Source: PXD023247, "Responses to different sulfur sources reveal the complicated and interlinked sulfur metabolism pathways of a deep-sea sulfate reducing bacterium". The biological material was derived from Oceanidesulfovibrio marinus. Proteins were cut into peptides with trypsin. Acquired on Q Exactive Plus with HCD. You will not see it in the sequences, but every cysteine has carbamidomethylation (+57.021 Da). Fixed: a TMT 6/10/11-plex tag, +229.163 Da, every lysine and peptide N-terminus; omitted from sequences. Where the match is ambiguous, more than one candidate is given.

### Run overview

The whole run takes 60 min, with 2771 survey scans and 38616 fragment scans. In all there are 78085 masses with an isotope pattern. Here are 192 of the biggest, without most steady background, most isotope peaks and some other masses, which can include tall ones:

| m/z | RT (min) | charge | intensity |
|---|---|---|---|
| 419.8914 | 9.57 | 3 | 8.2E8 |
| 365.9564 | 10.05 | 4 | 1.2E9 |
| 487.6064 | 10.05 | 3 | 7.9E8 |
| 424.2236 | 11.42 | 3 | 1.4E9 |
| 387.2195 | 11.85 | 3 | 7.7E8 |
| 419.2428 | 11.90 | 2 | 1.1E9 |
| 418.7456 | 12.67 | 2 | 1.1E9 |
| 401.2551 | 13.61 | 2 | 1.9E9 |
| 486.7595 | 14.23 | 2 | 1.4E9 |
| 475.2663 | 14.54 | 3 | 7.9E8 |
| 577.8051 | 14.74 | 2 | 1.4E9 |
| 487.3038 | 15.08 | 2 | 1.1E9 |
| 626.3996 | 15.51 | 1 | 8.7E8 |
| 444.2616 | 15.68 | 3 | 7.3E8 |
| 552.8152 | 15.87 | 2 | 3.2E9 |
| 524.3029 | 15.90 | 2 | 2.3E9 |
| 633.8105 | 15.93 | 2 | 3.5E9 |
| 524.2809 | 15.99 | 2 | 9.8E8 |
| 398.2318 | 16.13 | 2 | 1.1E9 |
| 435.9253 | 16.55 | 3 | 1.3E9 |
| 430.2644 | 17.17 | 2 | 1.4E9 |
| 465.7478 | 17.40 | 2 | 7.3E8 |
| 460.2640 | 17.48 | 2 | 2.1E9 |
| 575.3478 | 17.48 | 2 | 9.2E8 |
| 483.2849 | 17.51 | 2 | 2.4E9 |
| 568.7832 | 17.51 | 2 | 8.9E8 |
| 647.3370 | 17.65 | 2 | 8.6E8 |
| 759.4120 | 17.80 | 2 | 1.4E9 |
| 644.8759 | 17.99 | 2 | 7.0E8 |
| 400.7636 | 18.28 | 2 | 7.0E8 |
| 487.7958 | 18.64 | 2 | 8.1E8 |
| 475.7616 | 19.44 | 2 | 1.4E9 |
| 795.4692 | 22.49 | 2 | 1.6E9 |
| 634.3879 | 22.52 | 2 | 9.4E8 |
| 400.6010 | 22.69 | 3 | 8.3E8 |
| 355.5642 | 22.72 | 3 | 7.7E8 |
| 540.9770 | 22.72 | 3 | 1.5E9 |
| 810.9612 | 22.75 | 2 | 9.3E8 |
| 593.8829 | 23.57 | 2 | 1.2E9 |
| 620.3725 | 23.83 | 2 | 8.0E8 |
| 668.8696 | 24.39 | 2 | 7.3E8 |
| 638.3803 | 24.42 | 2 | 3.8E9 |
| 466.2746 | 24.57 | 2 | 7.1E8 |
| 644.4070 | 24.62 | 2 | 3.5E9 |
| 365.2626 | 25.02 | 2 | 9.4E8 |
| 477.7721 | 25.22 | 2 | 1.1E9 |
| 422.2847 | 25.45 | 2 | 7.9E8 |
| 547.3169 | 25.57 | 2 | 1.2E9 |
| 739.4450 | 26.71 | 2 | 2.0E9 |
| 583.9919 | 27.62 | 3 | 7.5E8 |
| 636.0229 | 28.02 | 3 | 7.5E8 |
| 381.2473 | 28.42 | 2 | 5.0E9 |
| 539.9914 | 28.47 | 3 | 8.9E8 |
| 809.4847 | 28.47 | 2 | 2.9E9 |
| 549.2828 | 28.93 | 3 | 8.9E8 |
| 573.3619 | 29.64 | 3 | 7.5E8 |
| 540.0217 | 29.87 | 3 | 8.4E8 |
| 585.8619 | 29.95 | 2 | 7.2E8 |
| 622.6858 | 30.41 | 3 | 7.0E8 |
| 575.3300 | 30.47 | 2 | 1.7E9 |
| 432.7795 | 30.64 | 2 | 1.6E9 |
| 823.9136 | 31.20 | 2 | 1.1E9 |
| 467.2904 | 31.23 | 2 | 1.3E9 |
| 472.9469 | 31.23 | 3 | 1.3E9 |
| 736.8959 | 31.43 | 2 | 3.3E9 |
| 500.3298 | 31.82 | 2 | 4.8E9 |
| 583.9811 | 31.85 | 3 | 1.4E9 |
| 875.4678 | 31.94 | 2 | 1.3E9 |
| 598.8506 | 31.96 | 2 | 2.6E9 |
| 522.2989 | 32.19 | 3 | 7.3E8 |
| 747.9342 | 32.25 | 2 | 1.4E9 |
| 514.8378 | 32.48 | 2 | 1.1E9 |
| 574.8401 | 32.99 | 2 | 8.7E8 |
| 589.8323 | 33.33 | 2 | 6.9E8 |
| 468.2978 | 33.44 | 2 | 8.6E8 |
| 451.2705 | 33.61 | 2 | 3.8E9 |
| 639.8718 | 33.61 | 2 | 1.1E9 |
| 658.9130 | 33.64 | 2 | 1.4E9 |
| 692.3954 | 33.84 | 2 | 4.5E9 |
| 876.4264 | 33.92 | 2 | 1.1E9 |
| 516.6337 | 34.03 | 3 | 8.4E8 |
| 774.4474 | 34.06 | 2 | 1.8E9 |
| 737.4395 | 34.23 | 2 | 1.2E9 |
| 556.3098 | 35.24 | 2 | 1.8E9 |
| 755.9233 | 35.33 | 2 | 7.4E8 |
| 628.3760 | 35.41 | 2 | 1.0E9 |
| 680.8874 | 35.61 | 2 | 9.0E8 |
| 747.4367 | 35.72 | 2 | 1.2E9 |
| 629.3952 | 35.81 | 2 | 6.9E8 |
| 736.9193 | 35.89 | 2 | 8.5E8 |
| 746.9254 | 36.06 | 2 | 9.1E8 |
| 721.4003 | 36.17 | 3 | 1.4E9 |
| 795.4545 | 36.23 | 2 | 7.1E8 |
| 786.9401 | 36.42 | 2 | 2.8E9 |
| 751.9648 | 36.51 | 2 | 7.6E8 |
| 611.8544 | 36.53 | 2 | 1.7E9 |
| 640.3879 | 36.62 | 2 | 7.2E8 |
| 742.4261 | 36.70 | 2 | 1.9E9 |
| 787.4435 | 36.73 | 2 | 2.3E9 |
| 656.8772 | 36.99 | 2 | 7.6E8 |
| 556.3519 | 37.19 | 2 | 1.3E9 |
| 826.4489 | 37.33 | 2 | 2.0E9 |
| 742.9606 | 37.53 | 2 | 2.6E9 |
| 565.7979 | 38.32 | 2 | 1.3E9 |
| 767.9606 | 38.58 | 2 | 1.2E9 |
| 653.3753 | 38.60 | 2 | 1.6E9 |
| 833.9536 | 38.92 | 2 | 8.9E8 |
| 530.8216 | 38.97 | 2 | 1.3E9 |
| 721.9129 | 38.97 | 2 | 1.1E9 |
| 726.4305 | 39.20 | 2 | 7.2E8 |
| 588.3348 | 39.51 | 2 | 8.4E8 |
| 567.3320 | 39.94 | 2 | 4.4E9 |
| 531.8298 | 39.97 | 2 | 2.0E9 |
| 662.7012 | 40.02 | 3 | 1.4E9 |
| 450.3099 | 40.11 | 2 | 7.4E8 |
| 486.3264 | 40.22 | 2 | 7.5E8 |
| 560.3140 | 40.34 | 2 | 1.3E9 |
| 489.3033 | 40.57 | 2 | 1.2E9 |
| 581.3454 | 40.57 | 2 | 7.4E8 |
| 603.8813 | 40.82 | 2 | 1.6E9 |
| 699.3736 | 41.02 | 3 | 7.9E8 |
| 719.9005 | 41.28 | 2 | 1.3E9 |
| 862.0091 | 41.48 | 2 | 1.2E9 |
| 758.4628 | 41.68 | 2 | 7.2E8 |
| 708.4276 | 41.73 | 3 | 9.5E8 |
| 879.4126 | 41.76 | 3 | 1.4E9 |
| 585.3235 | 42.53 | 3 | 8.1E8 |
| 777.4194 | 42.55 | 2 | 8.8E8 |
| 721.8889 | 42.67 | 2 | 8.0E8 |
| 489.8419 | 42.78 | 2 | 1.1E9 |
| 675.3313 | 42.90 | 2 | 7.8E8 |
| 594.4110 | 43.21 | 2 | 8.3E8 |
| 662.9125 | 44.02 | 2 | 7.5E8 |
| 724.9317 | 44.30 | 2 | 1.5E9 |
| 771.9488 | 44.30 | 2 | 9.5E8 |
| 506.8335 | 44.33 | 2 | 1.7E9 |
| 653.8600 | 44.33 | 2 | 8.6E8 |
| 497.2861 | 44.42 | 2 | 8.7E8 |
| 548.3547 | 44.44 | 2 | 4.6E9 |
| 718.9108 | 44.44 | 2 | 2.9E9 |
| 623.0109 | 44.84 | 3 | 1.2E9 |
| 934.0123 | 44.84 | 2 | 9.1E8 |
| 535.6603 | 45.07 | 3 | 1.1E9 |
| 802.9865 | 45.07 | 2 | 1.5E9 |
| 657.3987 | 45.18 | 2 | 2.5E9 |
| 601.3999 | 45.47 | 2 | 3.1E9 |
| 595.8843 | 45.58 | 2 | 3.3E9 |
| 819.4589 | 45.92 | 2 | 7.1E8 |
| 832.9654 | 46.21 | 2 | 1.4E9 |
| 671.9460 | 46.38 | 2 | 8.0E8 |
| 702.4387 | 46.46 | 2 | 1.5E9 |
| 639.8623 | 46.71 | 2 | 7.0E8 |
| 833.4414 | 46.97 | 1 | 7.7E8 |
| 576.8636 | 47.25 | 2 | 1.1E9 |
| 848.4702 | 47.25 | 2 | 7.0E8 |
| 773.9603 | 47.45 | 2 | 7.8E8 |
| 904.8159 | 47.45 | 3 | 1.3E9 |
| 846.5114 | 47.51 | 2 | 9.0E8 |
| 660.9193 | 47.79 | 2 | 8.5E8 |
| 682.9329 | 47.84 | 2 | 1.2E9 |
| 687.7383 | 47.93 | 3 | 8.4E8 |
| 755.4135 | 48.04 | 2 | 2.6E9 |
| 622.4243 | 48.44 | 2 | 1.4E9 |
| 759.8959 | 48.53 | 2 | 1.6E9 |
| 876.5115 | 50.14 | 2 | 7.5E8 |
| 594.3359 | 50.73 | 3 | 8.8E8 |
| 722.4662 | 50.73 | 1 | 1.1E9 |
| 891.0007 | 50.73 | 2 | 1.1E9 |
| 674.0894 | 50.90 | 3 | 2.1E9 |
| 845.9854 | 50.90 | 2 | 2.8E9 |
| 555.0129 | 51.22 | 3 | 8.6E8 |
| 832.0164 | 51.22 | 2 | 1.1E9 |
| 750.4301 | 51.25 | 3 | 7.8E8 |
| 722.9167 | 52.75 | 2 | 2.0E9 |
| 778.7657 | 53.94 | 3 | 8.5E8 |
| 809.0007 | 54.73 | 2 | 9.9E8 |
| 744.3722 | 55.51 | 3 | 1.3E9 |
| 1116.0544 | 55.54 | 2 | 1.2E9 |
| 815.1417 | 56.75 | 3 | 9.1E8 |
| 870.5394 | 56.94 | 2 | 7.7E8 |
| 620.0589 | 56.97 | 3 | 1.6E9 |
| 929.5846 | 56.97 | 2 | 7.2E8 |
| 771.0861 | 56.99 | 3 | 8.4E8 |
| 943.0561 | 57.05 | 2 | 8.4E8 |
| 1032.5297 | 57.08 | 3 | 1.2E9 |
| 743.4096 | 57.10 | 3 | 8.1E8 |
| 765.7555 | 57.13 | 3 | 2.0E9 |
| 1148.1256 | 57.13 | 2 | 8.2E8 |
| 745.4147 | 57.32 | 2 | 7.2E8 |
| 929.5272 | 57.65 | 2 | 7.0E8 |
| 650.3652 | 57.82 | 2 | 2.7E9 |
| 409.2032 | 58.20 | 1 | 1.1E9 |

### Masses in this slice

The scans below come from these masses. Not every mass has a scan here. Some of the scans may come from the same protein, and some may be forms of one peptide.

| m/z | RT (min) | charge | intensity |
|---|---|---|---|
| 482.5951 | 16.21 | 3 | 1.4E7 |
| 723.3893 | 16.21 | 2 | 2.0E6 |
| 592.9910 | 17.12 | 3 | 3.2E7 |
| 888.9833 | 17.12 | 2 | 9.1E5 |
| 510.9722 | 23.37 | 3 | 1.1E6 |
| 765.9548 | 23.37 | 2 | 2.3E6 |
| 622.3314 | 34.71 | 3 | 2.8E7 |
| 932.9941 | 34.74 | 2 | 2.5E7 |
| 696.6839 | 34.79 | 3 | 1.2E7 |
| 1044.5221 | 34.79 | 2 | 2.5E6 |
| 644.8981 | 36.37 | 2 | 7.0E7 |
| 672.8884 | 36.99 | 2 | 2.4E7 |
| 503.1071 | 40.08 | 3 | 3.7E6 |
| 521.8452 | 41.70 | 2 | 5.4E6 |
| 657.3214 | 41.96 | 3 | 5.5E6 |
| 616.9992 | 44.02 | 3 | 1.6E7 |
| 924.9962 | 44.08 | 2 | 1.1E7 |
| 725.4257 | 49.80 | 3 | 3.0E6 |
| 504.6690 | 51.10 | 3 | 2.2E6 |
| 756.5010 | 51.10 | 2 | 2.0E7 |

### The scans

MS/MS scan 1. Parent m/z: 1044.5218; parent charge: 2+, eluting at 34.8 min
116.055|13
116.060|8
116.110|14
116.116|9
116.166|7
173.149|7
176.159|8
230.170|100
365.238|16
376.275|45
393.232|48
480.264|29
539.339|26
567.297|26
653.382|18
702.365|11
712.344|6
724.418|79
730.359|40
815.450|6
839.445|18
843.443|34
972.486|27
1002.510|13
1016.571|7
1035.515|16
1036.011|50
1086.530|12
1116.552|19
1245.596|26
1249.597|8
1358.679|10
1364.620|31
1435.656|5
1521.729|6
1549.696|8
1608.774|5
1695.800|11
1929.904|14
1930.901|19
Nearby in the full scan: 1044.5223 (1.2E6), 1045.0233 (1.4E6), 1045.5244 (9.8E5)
Fragment matches:
* 230.170 = tag ion
* 365.238 = a1
* 376.275 = y1
* 393.232 = b1
* 480.264 = b2
* 539.339 = y2
* 567.297 = b3
* 653.382 = y3
* 702.365 = a4
* 712.344 = b4-H2O
* 724.418 = y4
* 730.359 = b4
* 815.450 = a5
* 839.445 = y5
* 843.443 = b5
* 972.486 = b6
* 1002.510 = y6
* 1035.515 = parent-H2O(2+)
* 1036.011 = parent-NH3(2+)
* 1086.530 = b7
* 1116.552 = y7
* 1245.596 = y8
* 1249.597 = b8
* 1358.679 = y9
* 1364.620 = b9
* 1435.656 = b10
* 1521.729 = y10
* 1549.696 = b11
* 1608.774 = y11
* 1695.800 = y12
Possible sequences:
1) YSSYIENYDANYK, probability 99%

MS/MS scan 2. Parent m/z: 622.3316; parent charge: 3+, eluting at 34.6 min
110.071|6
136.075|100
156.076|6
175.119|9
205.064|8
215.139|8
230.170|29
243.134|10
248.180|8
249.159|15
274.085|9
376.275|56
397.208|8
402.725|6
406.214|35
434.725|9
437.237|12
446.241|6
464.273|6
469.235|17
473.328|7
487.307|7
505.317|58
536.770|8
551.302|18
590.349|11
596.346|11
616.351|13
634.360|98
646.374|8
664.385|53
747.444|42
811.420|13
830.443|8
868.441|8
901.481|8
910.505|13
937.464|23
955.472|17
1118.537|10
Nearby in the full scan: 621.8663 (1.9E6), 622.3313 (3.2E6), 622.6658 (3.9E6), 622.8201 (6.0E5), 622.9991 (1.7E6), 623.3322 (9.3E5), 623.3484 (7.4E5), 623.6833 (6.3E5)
Fragment matches:
* 136.075 = imm Y
* 205.064 = int(M[Oxidation]G)
* 215.139 = int(IE-CO)
* 230.170 = tag ion
* 243.134 = int(IE)
* 376.275 = y1
* 464.273 = b2
* 487.307 = y2-H2O
* 505.317 = y2
* 551.302 = b3
* 616.351 = y3-H2O
* 634.360 = y3
* 646.374 = b4-H2O
* 664.385 = b4
* 747.444 = y4
* 811.420 = b5
* 868.441 = b6
* 910.505 = y5
* 937.464 = b7-H2O
* 955.472 = b7
* 1118.537 = b8
Possible sequences:
1) YASLM[Oxidation]GSYIEEK, probability 99%

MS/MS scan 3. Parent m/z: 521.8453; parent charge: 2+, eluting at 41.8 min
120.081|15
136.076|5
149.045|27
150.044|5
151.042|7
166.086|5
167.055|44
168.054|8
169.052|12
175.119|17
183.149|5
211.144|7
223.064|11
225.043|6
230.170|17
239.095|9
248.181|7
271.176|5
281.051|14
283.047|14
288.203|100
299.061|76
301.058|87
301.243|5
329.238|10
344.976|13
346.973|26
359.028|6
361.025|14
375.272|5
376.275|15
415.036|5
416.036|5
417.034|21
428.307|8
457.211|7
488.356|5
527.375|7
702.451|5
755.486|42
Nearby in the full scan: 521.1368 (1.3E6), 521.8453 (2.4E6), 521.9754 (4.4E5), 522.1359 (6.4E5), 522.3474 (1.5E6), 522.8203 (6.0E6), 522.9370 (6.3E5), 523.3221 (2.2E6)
Fragment matches:
* 175.119 = y1
* 230.170 = tag ion
* 271.176 = y2-NH3
* 288.203 = y2
* 301.243 = a1
* 329.238 = b1
* 428.307 = b2
* 527.375 = b3
* 755.486 = b5
Possible sequences:
1) VVVLDIR, probability 95%

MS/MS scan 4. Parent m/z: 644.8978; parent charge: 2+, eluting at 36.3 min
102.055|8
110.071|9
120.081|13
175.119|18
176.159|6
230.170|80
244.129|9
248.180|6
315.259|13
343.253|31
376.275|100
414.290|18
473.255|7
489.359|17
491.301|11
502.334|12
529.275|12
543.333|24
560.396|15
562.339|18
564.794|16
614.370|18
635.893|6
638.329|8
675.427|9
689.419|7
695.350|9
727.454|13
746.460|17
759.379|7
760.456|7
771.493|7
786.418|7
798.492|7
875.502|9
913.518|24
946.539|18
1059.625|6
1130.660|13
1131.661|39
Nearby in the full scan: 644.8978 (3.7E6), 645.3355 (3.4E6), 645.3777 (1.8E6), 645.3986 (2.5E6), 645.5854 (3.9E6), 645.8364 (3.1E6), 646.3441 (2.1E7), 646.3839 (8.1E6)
Fragment matches:
* 102.055 = imm E
* 230.170 = tag ion
* 315.259 = a1
* 343.253 = b1
* 376.275 = y1
* 414.290 = b2
* 491.301 = y2
* 543.333 = b3
* 562.339 = y3
* 614.370 = b4
* 635.893 = parent-H2O(2+)
* 675.427 = y4
* 727.454 = b5
* 746.460 = y5
* 798.492 = b6
* 875.502 = y6
* 913.518 = b7
* 946.539 = y7
Possible sequences:
1) LAEALADK, probability 99%

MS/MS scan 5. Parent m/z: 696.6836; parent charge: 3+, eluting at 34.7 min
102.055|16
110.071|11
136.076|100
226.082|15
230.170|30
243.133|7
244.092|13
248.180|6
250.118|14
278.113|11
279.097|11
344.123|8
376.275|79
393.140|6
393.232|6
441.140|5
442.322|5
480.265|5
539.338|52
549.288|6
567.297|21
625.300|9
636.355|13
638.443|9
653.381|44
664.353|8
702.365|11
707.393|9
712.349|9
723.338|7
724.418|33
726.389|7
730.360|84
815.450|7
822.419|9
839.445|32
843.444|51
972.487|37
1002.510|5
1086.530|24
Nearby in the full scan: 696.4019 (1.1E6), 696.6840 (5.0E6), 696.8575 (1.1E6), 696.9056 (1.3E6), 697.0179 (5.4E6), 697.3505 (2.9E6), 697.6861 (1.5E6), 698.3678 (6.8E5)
The same neutral mass as scan 1, at another charge and at about the same time. Shared peaks include scan 1's b6, b7, y1, y2, y3, y4, y5 and y6.
Fragment matches:
* 102.055 = imm E
* 136.076 = imm Y
* 226.082 = int(EN-H2O)
* 230.170 = tag ion
* 243.133 = int(IE)
* 244.092 = int(EN)
* 250.118 = int(NY-CO)
* 278.113 = int(NY)
* 279.097 = int(YD)
* 376.275 = y1
* 393.140 = int(NYD)
* 393.232 = b1
* 480.265 = b2
* 539.338 = y2
* 549.288 = b3-H2O
* 567.297 = b3
* 636.355 = y3-NH3
* 653.381 = y3
* 702.365 = a4
* 707.393 = y4-NH3
* 712.349 = b4-H2O
* 724.418 = y4
* 730.360 = b4
* 815.450 = a5
* 822.419 = y5-NH3
* 839.445 = y5
* 843.444 = b5
* 972.487 = b6
* 1002.510 = y6
* 1086.530 = b7
Possible sequences:
1) YSSYIENYDANYK, probability 99%

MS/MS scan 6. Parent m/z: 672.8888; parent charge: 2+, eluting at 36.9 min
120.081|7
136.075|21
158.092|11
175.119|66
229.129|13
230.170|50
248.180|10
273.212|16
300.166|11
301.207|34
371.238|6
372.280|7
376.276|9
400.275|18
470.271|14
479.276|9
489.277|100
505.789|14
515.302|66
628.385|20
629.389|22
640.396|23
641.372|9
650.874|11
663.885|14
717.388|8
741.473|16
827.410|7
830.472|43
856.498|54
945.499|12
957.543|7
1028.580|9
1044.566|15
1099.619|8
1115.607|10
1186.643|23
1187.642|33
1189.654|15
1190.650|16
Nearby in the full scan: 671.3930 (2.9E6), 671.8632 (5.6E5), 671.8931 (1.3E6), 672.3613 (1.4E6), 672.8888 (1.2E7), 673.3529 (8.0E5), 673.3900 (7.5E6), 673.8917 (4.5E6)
Fragment matches:
* 158.092 = y1-NH3
* 175.119 = y1
* 229.129 = y2-NH3
* 230.170 = tag ion
* 273.212 = a1
* 300.166 = y3-NH3
* 301.207 = b1
* 372.280 = a2
* 400.275 = b2
* 489.277 = y5
* 515.302 = b3
* 628.385 = b4
* 663.885 = parent-H2O(2+)
* 717.388 = y7
* 741.473 = b5
* 830.472 = y8
* 856.498 = b6
* 945.499 = y9
* 957.543 = b7
* 1028.580 = b8
* 1044.566 = y10
* 1099.619 = b9
Possible sequences:
1) AVDLLDTAAAR, probability 99%

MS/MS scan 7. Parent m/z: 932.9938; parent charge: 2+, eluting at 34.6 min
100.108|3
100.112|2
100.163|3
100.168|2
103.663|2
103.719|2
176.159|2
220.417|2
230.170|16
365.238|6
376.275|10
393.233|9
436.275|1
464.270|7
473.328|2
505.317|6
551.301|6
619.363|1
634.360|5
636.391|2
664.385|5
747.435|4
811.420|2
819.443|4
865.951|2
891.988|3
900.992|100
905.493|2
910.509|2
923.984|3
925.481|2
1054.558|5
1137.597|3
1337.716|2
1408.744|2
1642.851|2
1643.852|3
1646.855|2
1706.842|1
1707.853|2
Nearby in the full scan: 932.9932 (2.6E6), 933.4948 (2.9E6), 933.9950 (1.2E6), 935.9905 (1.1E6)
The same neutral mass as scan 2, in a different charge state and at about the same time. The peaks in common include that scan's b2, b3, b4, b5, y1, y2, y3 and y5.
Fragment matches:
* 230.170 = tag ion
* 365.238 = a1
* 376.275 = y1
* 393.233 = b1
* 436.275 = a2
* 464.270 = b2
* 505.317 = y2
* 551.301 = b3
* 634.360 = y3
* 636.391 = a4
* 664.385 = b4
* 811.420 = b5
* 900.992 = parent-CH4SO(2+)
* 910.509 = y5
* 923.984 = parent-H2O(2+)
* 1054.558 = y7
* 1137.597 = y8-CH4SO
* 1337.716 = y10-CH4SO
* 1408.744 = y11-CH4SO
Possible sequences:
1) YASLM[Oxidation]GSYIEEK, probability 99%

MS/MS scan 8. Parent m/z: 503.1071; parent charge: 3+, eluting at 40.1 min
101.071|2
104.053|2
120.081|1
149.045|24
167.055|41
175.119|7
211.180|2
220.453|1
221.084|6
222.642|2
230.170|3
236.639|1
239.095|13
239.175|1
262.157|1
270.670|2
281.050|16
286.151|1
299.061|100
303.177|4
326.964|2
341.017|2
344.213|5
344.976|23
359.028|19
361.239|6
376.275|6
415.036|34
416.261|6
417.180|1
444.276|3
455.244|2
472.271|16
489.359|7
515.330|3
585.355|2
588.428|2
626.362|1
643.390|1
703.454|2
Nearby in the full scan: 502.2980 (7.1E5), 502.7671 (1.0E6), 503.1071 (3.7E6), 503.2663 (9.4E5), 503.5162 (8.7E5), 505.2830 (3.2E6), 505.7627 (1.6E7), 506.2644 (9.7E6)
Fragment matches: no ion series assigned
Possible sequences: no reliable match

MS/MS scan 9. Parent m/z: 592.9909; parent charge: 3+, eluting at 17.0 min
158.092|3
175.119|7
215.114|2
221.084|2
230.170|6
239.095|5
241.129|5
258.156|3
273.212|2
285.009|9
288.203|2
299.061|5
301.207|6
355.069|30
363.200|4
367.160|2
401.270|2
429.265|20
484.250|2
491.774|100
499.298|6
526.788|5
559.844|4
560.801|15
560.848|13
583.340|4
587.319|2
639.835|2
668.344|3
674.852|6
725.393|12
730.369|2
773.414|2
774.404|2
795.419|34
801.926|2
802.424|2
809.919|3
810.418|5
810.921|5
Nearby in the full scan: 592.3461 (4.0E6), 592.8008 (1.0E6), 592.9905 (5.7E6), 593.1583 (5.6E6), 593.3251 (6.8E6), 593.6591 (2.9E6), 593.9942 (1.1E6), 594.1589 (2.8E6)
Fragment matches:
* 158.092 = y1-NH3
* 175.119 = y1
* 215.114 = y2-NH3
* 230.170 = tag ion
* 258.156 = int(TR)
* 273.212 = a1
* 301.207 = b1
* 363.200 = y7(2+)
* 367.160 = int(PGPD)
* 401.270 = a2
* 429.265 = b2
* 484.250 = int(TRPE)
* 491.774 = y9(2+)
* 499.298 = y5
* 526.788 = b8(2+)
* 583.340 = b4
* 587.319 = parent-NH3(3+)
* 639.835 = b10(2+)
* 668.344 = b11(2+)
* 674.852 = y13(2+)
* 725.393 = y7
* 730.369 = y14-NH3(2+)
* 773.414 = b13(2+)
* 795.419 = b6
* 801.926 = b14(2+)
* 802.424 = b14(2+) 13C
Possible sequences:
1) AQPGPDTRPEGPLGR, probability 99%

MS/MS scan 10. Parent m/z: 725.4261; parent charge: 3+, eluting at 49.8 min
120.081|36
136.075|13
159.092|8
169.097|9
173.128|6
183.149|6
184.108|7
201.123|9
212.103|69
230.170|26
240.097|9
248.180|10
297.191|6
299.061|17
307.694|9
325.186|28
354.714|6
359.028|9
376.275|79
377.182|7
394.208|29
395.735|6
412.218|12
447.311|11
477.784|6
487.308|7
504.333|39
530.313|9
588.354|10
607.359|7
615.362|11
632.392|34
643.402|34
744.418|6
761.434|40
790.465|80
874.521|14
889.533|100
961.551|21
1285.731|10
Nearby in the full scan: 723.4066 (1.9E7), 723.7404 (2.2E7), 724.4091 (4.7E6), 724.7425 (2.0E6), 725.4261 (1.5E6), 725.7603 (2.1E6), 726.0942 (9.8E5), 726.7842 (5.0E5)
Fragment matches:
* 120.081 = imm F
* 173.128 = int(LS-CO)
* 184.108 = int(PN-CO)
* 201.123 = int(LS)
* 212.103 = int(PN)
* 230.170 = tag ion
* 325.186 = int(PNL)
* 376.275 = y1
* 412.218 = int(PNLS)
* 487.308 = y2-NH3
* 504.333 = y2
* 530.313 = b3
* 615.362 = y3-NH3
* 632.392 = y3
* 643.402 = b4
* 761.434 = y4
* 790.465 = b5
* 874.521 = y5
* 889.533 = b6
* 961.551 = y6
* 1285.731 = y9
Possible sequences:
1) QATLFVPNLSLEQQK, probability 99%

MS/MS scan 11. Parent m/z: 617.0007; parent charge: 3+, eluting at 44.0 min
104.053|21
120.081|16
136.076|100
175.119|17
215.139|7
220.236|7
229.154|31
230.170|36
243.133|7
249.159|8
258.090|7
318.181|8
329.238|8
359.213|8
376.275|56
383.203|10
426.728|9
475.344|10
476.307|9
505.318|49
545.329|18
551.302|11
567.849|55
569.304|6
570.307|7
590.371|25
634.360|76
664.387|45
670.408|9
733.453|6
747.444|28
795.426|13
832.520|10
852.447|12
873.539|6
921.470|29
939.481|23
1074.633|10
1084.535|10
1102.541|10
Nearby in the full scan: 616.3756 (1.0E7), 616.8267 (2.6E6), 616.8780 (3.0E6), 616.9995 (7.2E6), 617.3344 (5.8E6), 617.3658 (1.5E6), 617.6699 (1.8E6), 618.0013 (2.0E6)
Compared with scan 2, this peptide measures about 15.99 Da lighter. Recurring here: that scan's b3, b4, y1, y2, y3 and y4. Shifted by that mass: that scan's b5 to 795.426, b6 to 852.447, b7 to 939.481, b8 to 1102.541.
Fragment matches:
* 104.053 = imm M
* 136.076 = imm Y
* 215.139 = int(IE-CO)
* 230.170 = tag ion
* 243.133 = int(IE)
* 376.275 = y1
* 505.318 = y2
* 551.302 = b3
* 634.360 = y3
* 664.387 = b4
* 747.444 = y4
* 795.426 = b5
* 852.447 = b6
* 921.470 = b7-H2O
* 939.481 = b7
* 1084.535 = b8-H2O
* 1102.541 = b8
Possible sequences:
1) YASLMGSYIEEK, probability 99%

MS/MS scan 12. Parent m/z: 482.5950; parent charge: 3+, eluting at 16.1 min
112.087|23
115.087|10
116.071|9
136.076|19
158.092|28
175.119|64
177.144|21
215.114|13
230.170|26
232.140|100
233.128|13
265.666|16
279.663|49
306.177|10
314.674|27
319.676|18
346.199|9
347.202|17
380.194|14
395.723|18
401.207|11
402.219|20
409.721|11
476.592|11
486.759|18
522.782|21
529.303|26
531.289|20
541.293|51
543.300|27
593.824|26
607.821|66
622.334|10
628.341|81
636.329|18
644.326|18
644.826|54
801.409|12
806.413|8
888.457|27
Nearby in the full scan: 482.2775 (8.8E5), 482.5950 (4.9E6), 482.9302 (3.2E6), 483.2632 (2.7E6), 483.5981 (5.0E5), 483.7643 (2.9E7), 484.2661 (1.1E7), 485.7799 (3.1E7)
Fragment matches:
* 112.087 = imm R-NH3
* 136.076 = imm Y
* 158.092 = y1-NH3
* 175.119 = y1
* 215.114 = y2-NH3
* 230.170 = tag ion
* 232.140 = y2
* 279.663 = b3(2+)
* 314.674 = y6(2+)
* 319.676 = b4-NH3(2+)
* 401.207 = b5-NH3(2+)
* 402.219 = b2
* 409.721 = b5(2+)
* 476.592 = parent-H2O(3+)
* 486.759 = b7(2+)
* 522.782 = y9(2+)
* 531.289 = y5
* 541.293 = b3-NH3
* 543.300 = b8(2+)
* 607.821 = b9(2+)
* 628.341 = y6
* 636.329 = b10(2+)
* 801.409 = b5-NH3
* 888.457 = y8
Possible sequences:
1) GDRPYPGLEGR, probability 99%

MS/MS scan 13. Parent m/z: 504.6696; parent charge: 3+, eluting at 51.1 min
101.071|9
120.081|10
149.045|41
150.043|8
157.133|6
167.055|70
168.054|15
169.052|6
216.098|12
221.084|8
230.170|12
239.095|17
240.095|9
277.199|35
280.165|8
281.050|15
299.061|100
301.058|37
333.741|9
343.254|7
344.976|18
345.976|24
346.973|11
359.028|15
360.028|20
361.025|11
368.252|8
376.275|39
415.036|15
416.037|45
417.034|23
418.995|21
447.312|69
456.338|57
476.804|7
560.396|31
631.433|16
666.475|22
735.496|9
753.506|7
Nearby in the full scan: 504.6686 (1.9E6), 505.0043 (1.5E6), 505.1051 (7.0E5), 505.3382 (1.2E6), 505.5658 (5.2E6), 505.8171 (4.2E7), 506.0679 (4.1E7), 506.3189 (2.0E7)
Fragment matches:
* 101.071 = imm Q
* 230.170 = tag ion
* 343.254 = b1
* 376.275 = y1
* 447.312 = y2
* 456.338 = b2
* 560.396 = y3
* 631.433 = y4
* 666.475 = b4
* 735.496 = b5-H2O
* 753.506 = b5
Possible sequences:
1) LIPLSQALAK, probability 99%

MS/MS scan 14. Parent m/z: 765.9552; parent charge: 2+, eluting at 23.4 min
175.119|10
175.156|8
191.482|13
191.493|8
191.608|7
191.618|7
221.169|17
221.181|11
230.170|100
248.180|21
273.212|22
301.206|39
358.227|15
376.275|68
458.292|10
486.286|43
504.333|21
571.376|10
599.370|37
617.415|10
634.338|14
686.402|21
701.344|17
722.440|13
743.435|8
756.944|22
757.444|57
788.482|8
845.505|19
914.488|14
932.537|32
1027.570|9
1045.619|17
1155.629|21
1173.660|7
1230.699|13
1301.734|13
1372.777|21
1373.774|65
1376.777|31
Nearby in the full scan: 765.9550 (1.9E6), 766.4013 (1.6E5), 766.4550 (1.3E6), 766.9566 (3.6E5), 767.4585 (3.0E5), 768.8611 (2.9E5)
Fragment matches:
* 230.170 = tag ion
* 273.212 = a1
* 301.206 = b1
* 358.227 = b2
* 376.275 = y1
* 458.292 = a3
* 486.286 = b3
* 504.333 = y2
* 571.376 = a4
* 599.370 = b4
* 617.415 = y3
* 686.402 = b5
* 756.944 = parent-H2O(2+)
* 757.444 = parent-NH3(2+)
* 788.482 = y5
* 845.505 = y6
* 914.488 = b8
* 932.537 = y7
* 1027.570 = b9
* 1045.619 = y8
* 1155.629 = b10
* 1230.699 = y10
Possible sequences:
1) AGQLSGGNLQK, probability 99%

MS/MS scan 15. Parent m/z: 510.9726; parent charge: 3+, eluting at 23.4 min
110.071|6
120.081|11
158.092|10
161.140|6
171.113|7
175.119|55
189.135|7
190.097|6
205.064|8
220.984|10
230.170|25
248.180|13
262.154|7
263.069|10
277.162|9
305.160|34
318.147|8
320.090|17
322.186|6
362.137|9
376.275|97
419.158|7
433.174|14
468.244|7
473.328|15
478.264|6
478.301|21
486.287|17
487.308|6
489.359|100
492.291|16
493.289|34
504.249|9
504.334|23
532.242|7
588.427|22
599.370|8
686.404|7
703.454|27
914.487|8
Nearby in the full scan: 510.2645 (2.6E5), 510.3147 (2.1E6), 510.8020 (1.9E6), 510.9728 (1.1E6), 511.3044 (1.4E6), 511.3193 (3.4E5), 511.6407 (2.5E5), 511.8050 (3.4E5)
Same neutral mass as scan 14, at another charge and at about the same time. Recurring here: that scan's b3, b4, b5, b8, y1 and y2.
Fragment matches:
* 230.170 = tag ion
* 376.275 = y1
* 486.287 = b3
* 487.308 = y2-NH3
* 504.334 = y2
* 599.370 = b4
* 686.404 = b5
* 914.487 = b8
Possible sequences:
1) AGQLSGGNLQK, probability 99%

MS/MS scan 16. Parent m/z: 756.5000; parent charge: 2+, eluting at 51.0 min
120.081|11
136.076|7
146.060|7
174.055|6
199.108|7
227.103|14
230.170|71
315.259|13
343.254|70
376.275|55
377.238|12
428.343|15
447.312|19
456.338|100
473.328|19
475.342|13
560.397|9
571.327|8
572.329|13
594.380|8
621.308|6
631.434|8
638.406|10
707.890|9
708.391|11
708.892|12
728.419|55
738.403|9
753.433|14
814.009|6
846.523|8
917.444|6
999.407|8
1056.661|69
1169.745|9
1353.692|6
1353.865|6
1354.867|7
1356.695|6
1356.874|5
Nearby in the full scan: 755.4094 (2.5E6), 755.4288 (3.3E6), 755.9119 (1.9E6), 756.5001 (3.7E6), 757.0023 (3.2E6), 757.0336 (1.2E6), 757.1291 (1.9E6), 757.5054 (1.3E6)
Same neutral mass as scan 13, in a different charge state and at about the same time. The peaks in common include that scan's b1, b2, y1, y2, y3 and y4.
Fragment matches:
* 230.170 = tag ion
* 315.259 = a1
* 343.254 = b1
* 376.275 = y1
* 428.343 = a2
* 447.312 = y2
* 456.338 = b2
* 560.397 = y3
* 631.434 = y4
* 846.523 = y6
* 1056.661 = y8
* 1169.745 = y9
Possible sequences:
1) LIPLSQALAK, probability 99%

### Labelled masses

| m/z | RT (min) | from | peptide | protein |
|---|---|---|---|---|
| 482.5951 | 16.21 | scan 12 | GDRPYPGLEGR | Phosphoribosyltransferase (A0ABX6NEH8) |
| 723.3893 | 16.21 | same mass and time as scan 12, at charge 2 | GDRPYPGLEGR | Phosphoribosyltransferase (A0ABX6NEH8) |
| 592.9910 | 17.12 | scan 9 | AQPGPDTRPEGPLGR | ABC transporter ATP-binding protein (A0ABX6NEA7) |
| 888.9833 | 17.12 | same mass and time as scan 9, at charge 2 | AQPGPDTRPEGPLGR | ABC transporter ATP-binding protein (A0ABX6NEA7) |
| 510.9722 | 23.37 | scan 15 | AGQLSGGNLQK | ABC transporter ATP-binding protein (A0ABX6NEA7) |
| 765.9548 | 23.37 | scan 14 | AGQLSGGNLQK | ABC transporter ATP-binding protein (A0ABX6NEA7) |
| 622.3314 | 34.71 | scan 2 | YASLM[Oxidation]GSYIEEK | rplJ |
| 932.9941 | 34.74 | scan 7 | YASLM[Oxidation]GSYIEEK | rplJ |
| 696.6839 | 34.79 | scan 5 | YSSYIENYDANYK | Site-specific DNA-methyltransferase (A0ABX6NIG6) |
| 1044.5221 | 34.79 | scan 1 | YSSYIENYDANYK | Site-specific DNA-methyltransferase (A0ABX6NIG6) |
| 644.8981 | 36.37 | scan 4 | LAEALADK | Phosphoribosyltransferase (A0ABX6NEH8) |
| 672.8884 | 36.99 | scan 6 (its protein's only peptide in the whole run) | AVDLLDTAAAR | clpV (rests on one peptide) |
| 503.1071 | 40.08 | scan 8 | unknown | - |
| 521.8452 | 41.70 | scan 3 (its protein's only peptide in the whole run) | VVVLDIR | Iron ABC transporter permease (A0ABX6NDZ8) (rests on one peptide) |
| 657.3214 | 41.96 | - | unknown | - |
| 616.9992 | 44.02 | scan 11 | YASLMGSYIEEK | rplJ |
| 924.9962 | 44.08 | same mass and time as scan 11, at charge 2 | YASLMGSYIEEK | rplJ |
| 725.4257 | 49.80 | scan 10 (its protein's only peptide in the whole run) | QATLFVPNLSLEQQK | SGNH/GDSL hydrolase family protein (A0ABX6NBX1) (rests on one peptide) |
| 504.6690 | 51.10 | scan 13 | LIPLSQALAK | Site-specific DNA-methyltransferase (A0ABX6NIG6) |
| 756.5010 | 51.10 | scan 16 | LIPLSQALAK | Site-specific DNA-methyltransferase (A0ABX6NIG6) |

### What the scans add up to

- Scans 1, 5, 13 and 16: 2 peptides of Site-specific DNA-methyltransferase (E8L03_10895, A0ABX6NIG6). These scans cover residues 187-199 and 203-212 of its 537 residues.
- Scans 4 and 12: 2 peptides of Phosphoribosyltransferase (E8L03_08765, A0ABX6NEH8). These scans cover residues 13-20 and 114-124 of its 210 residues.
- Scans 9, 14 and 15: 2 peptides of ABC transporter ATP-binding protein (E8L03_08355, A0ABX6NEA7). These scans cover residues 338-352 and 422-432 of its 528 residues.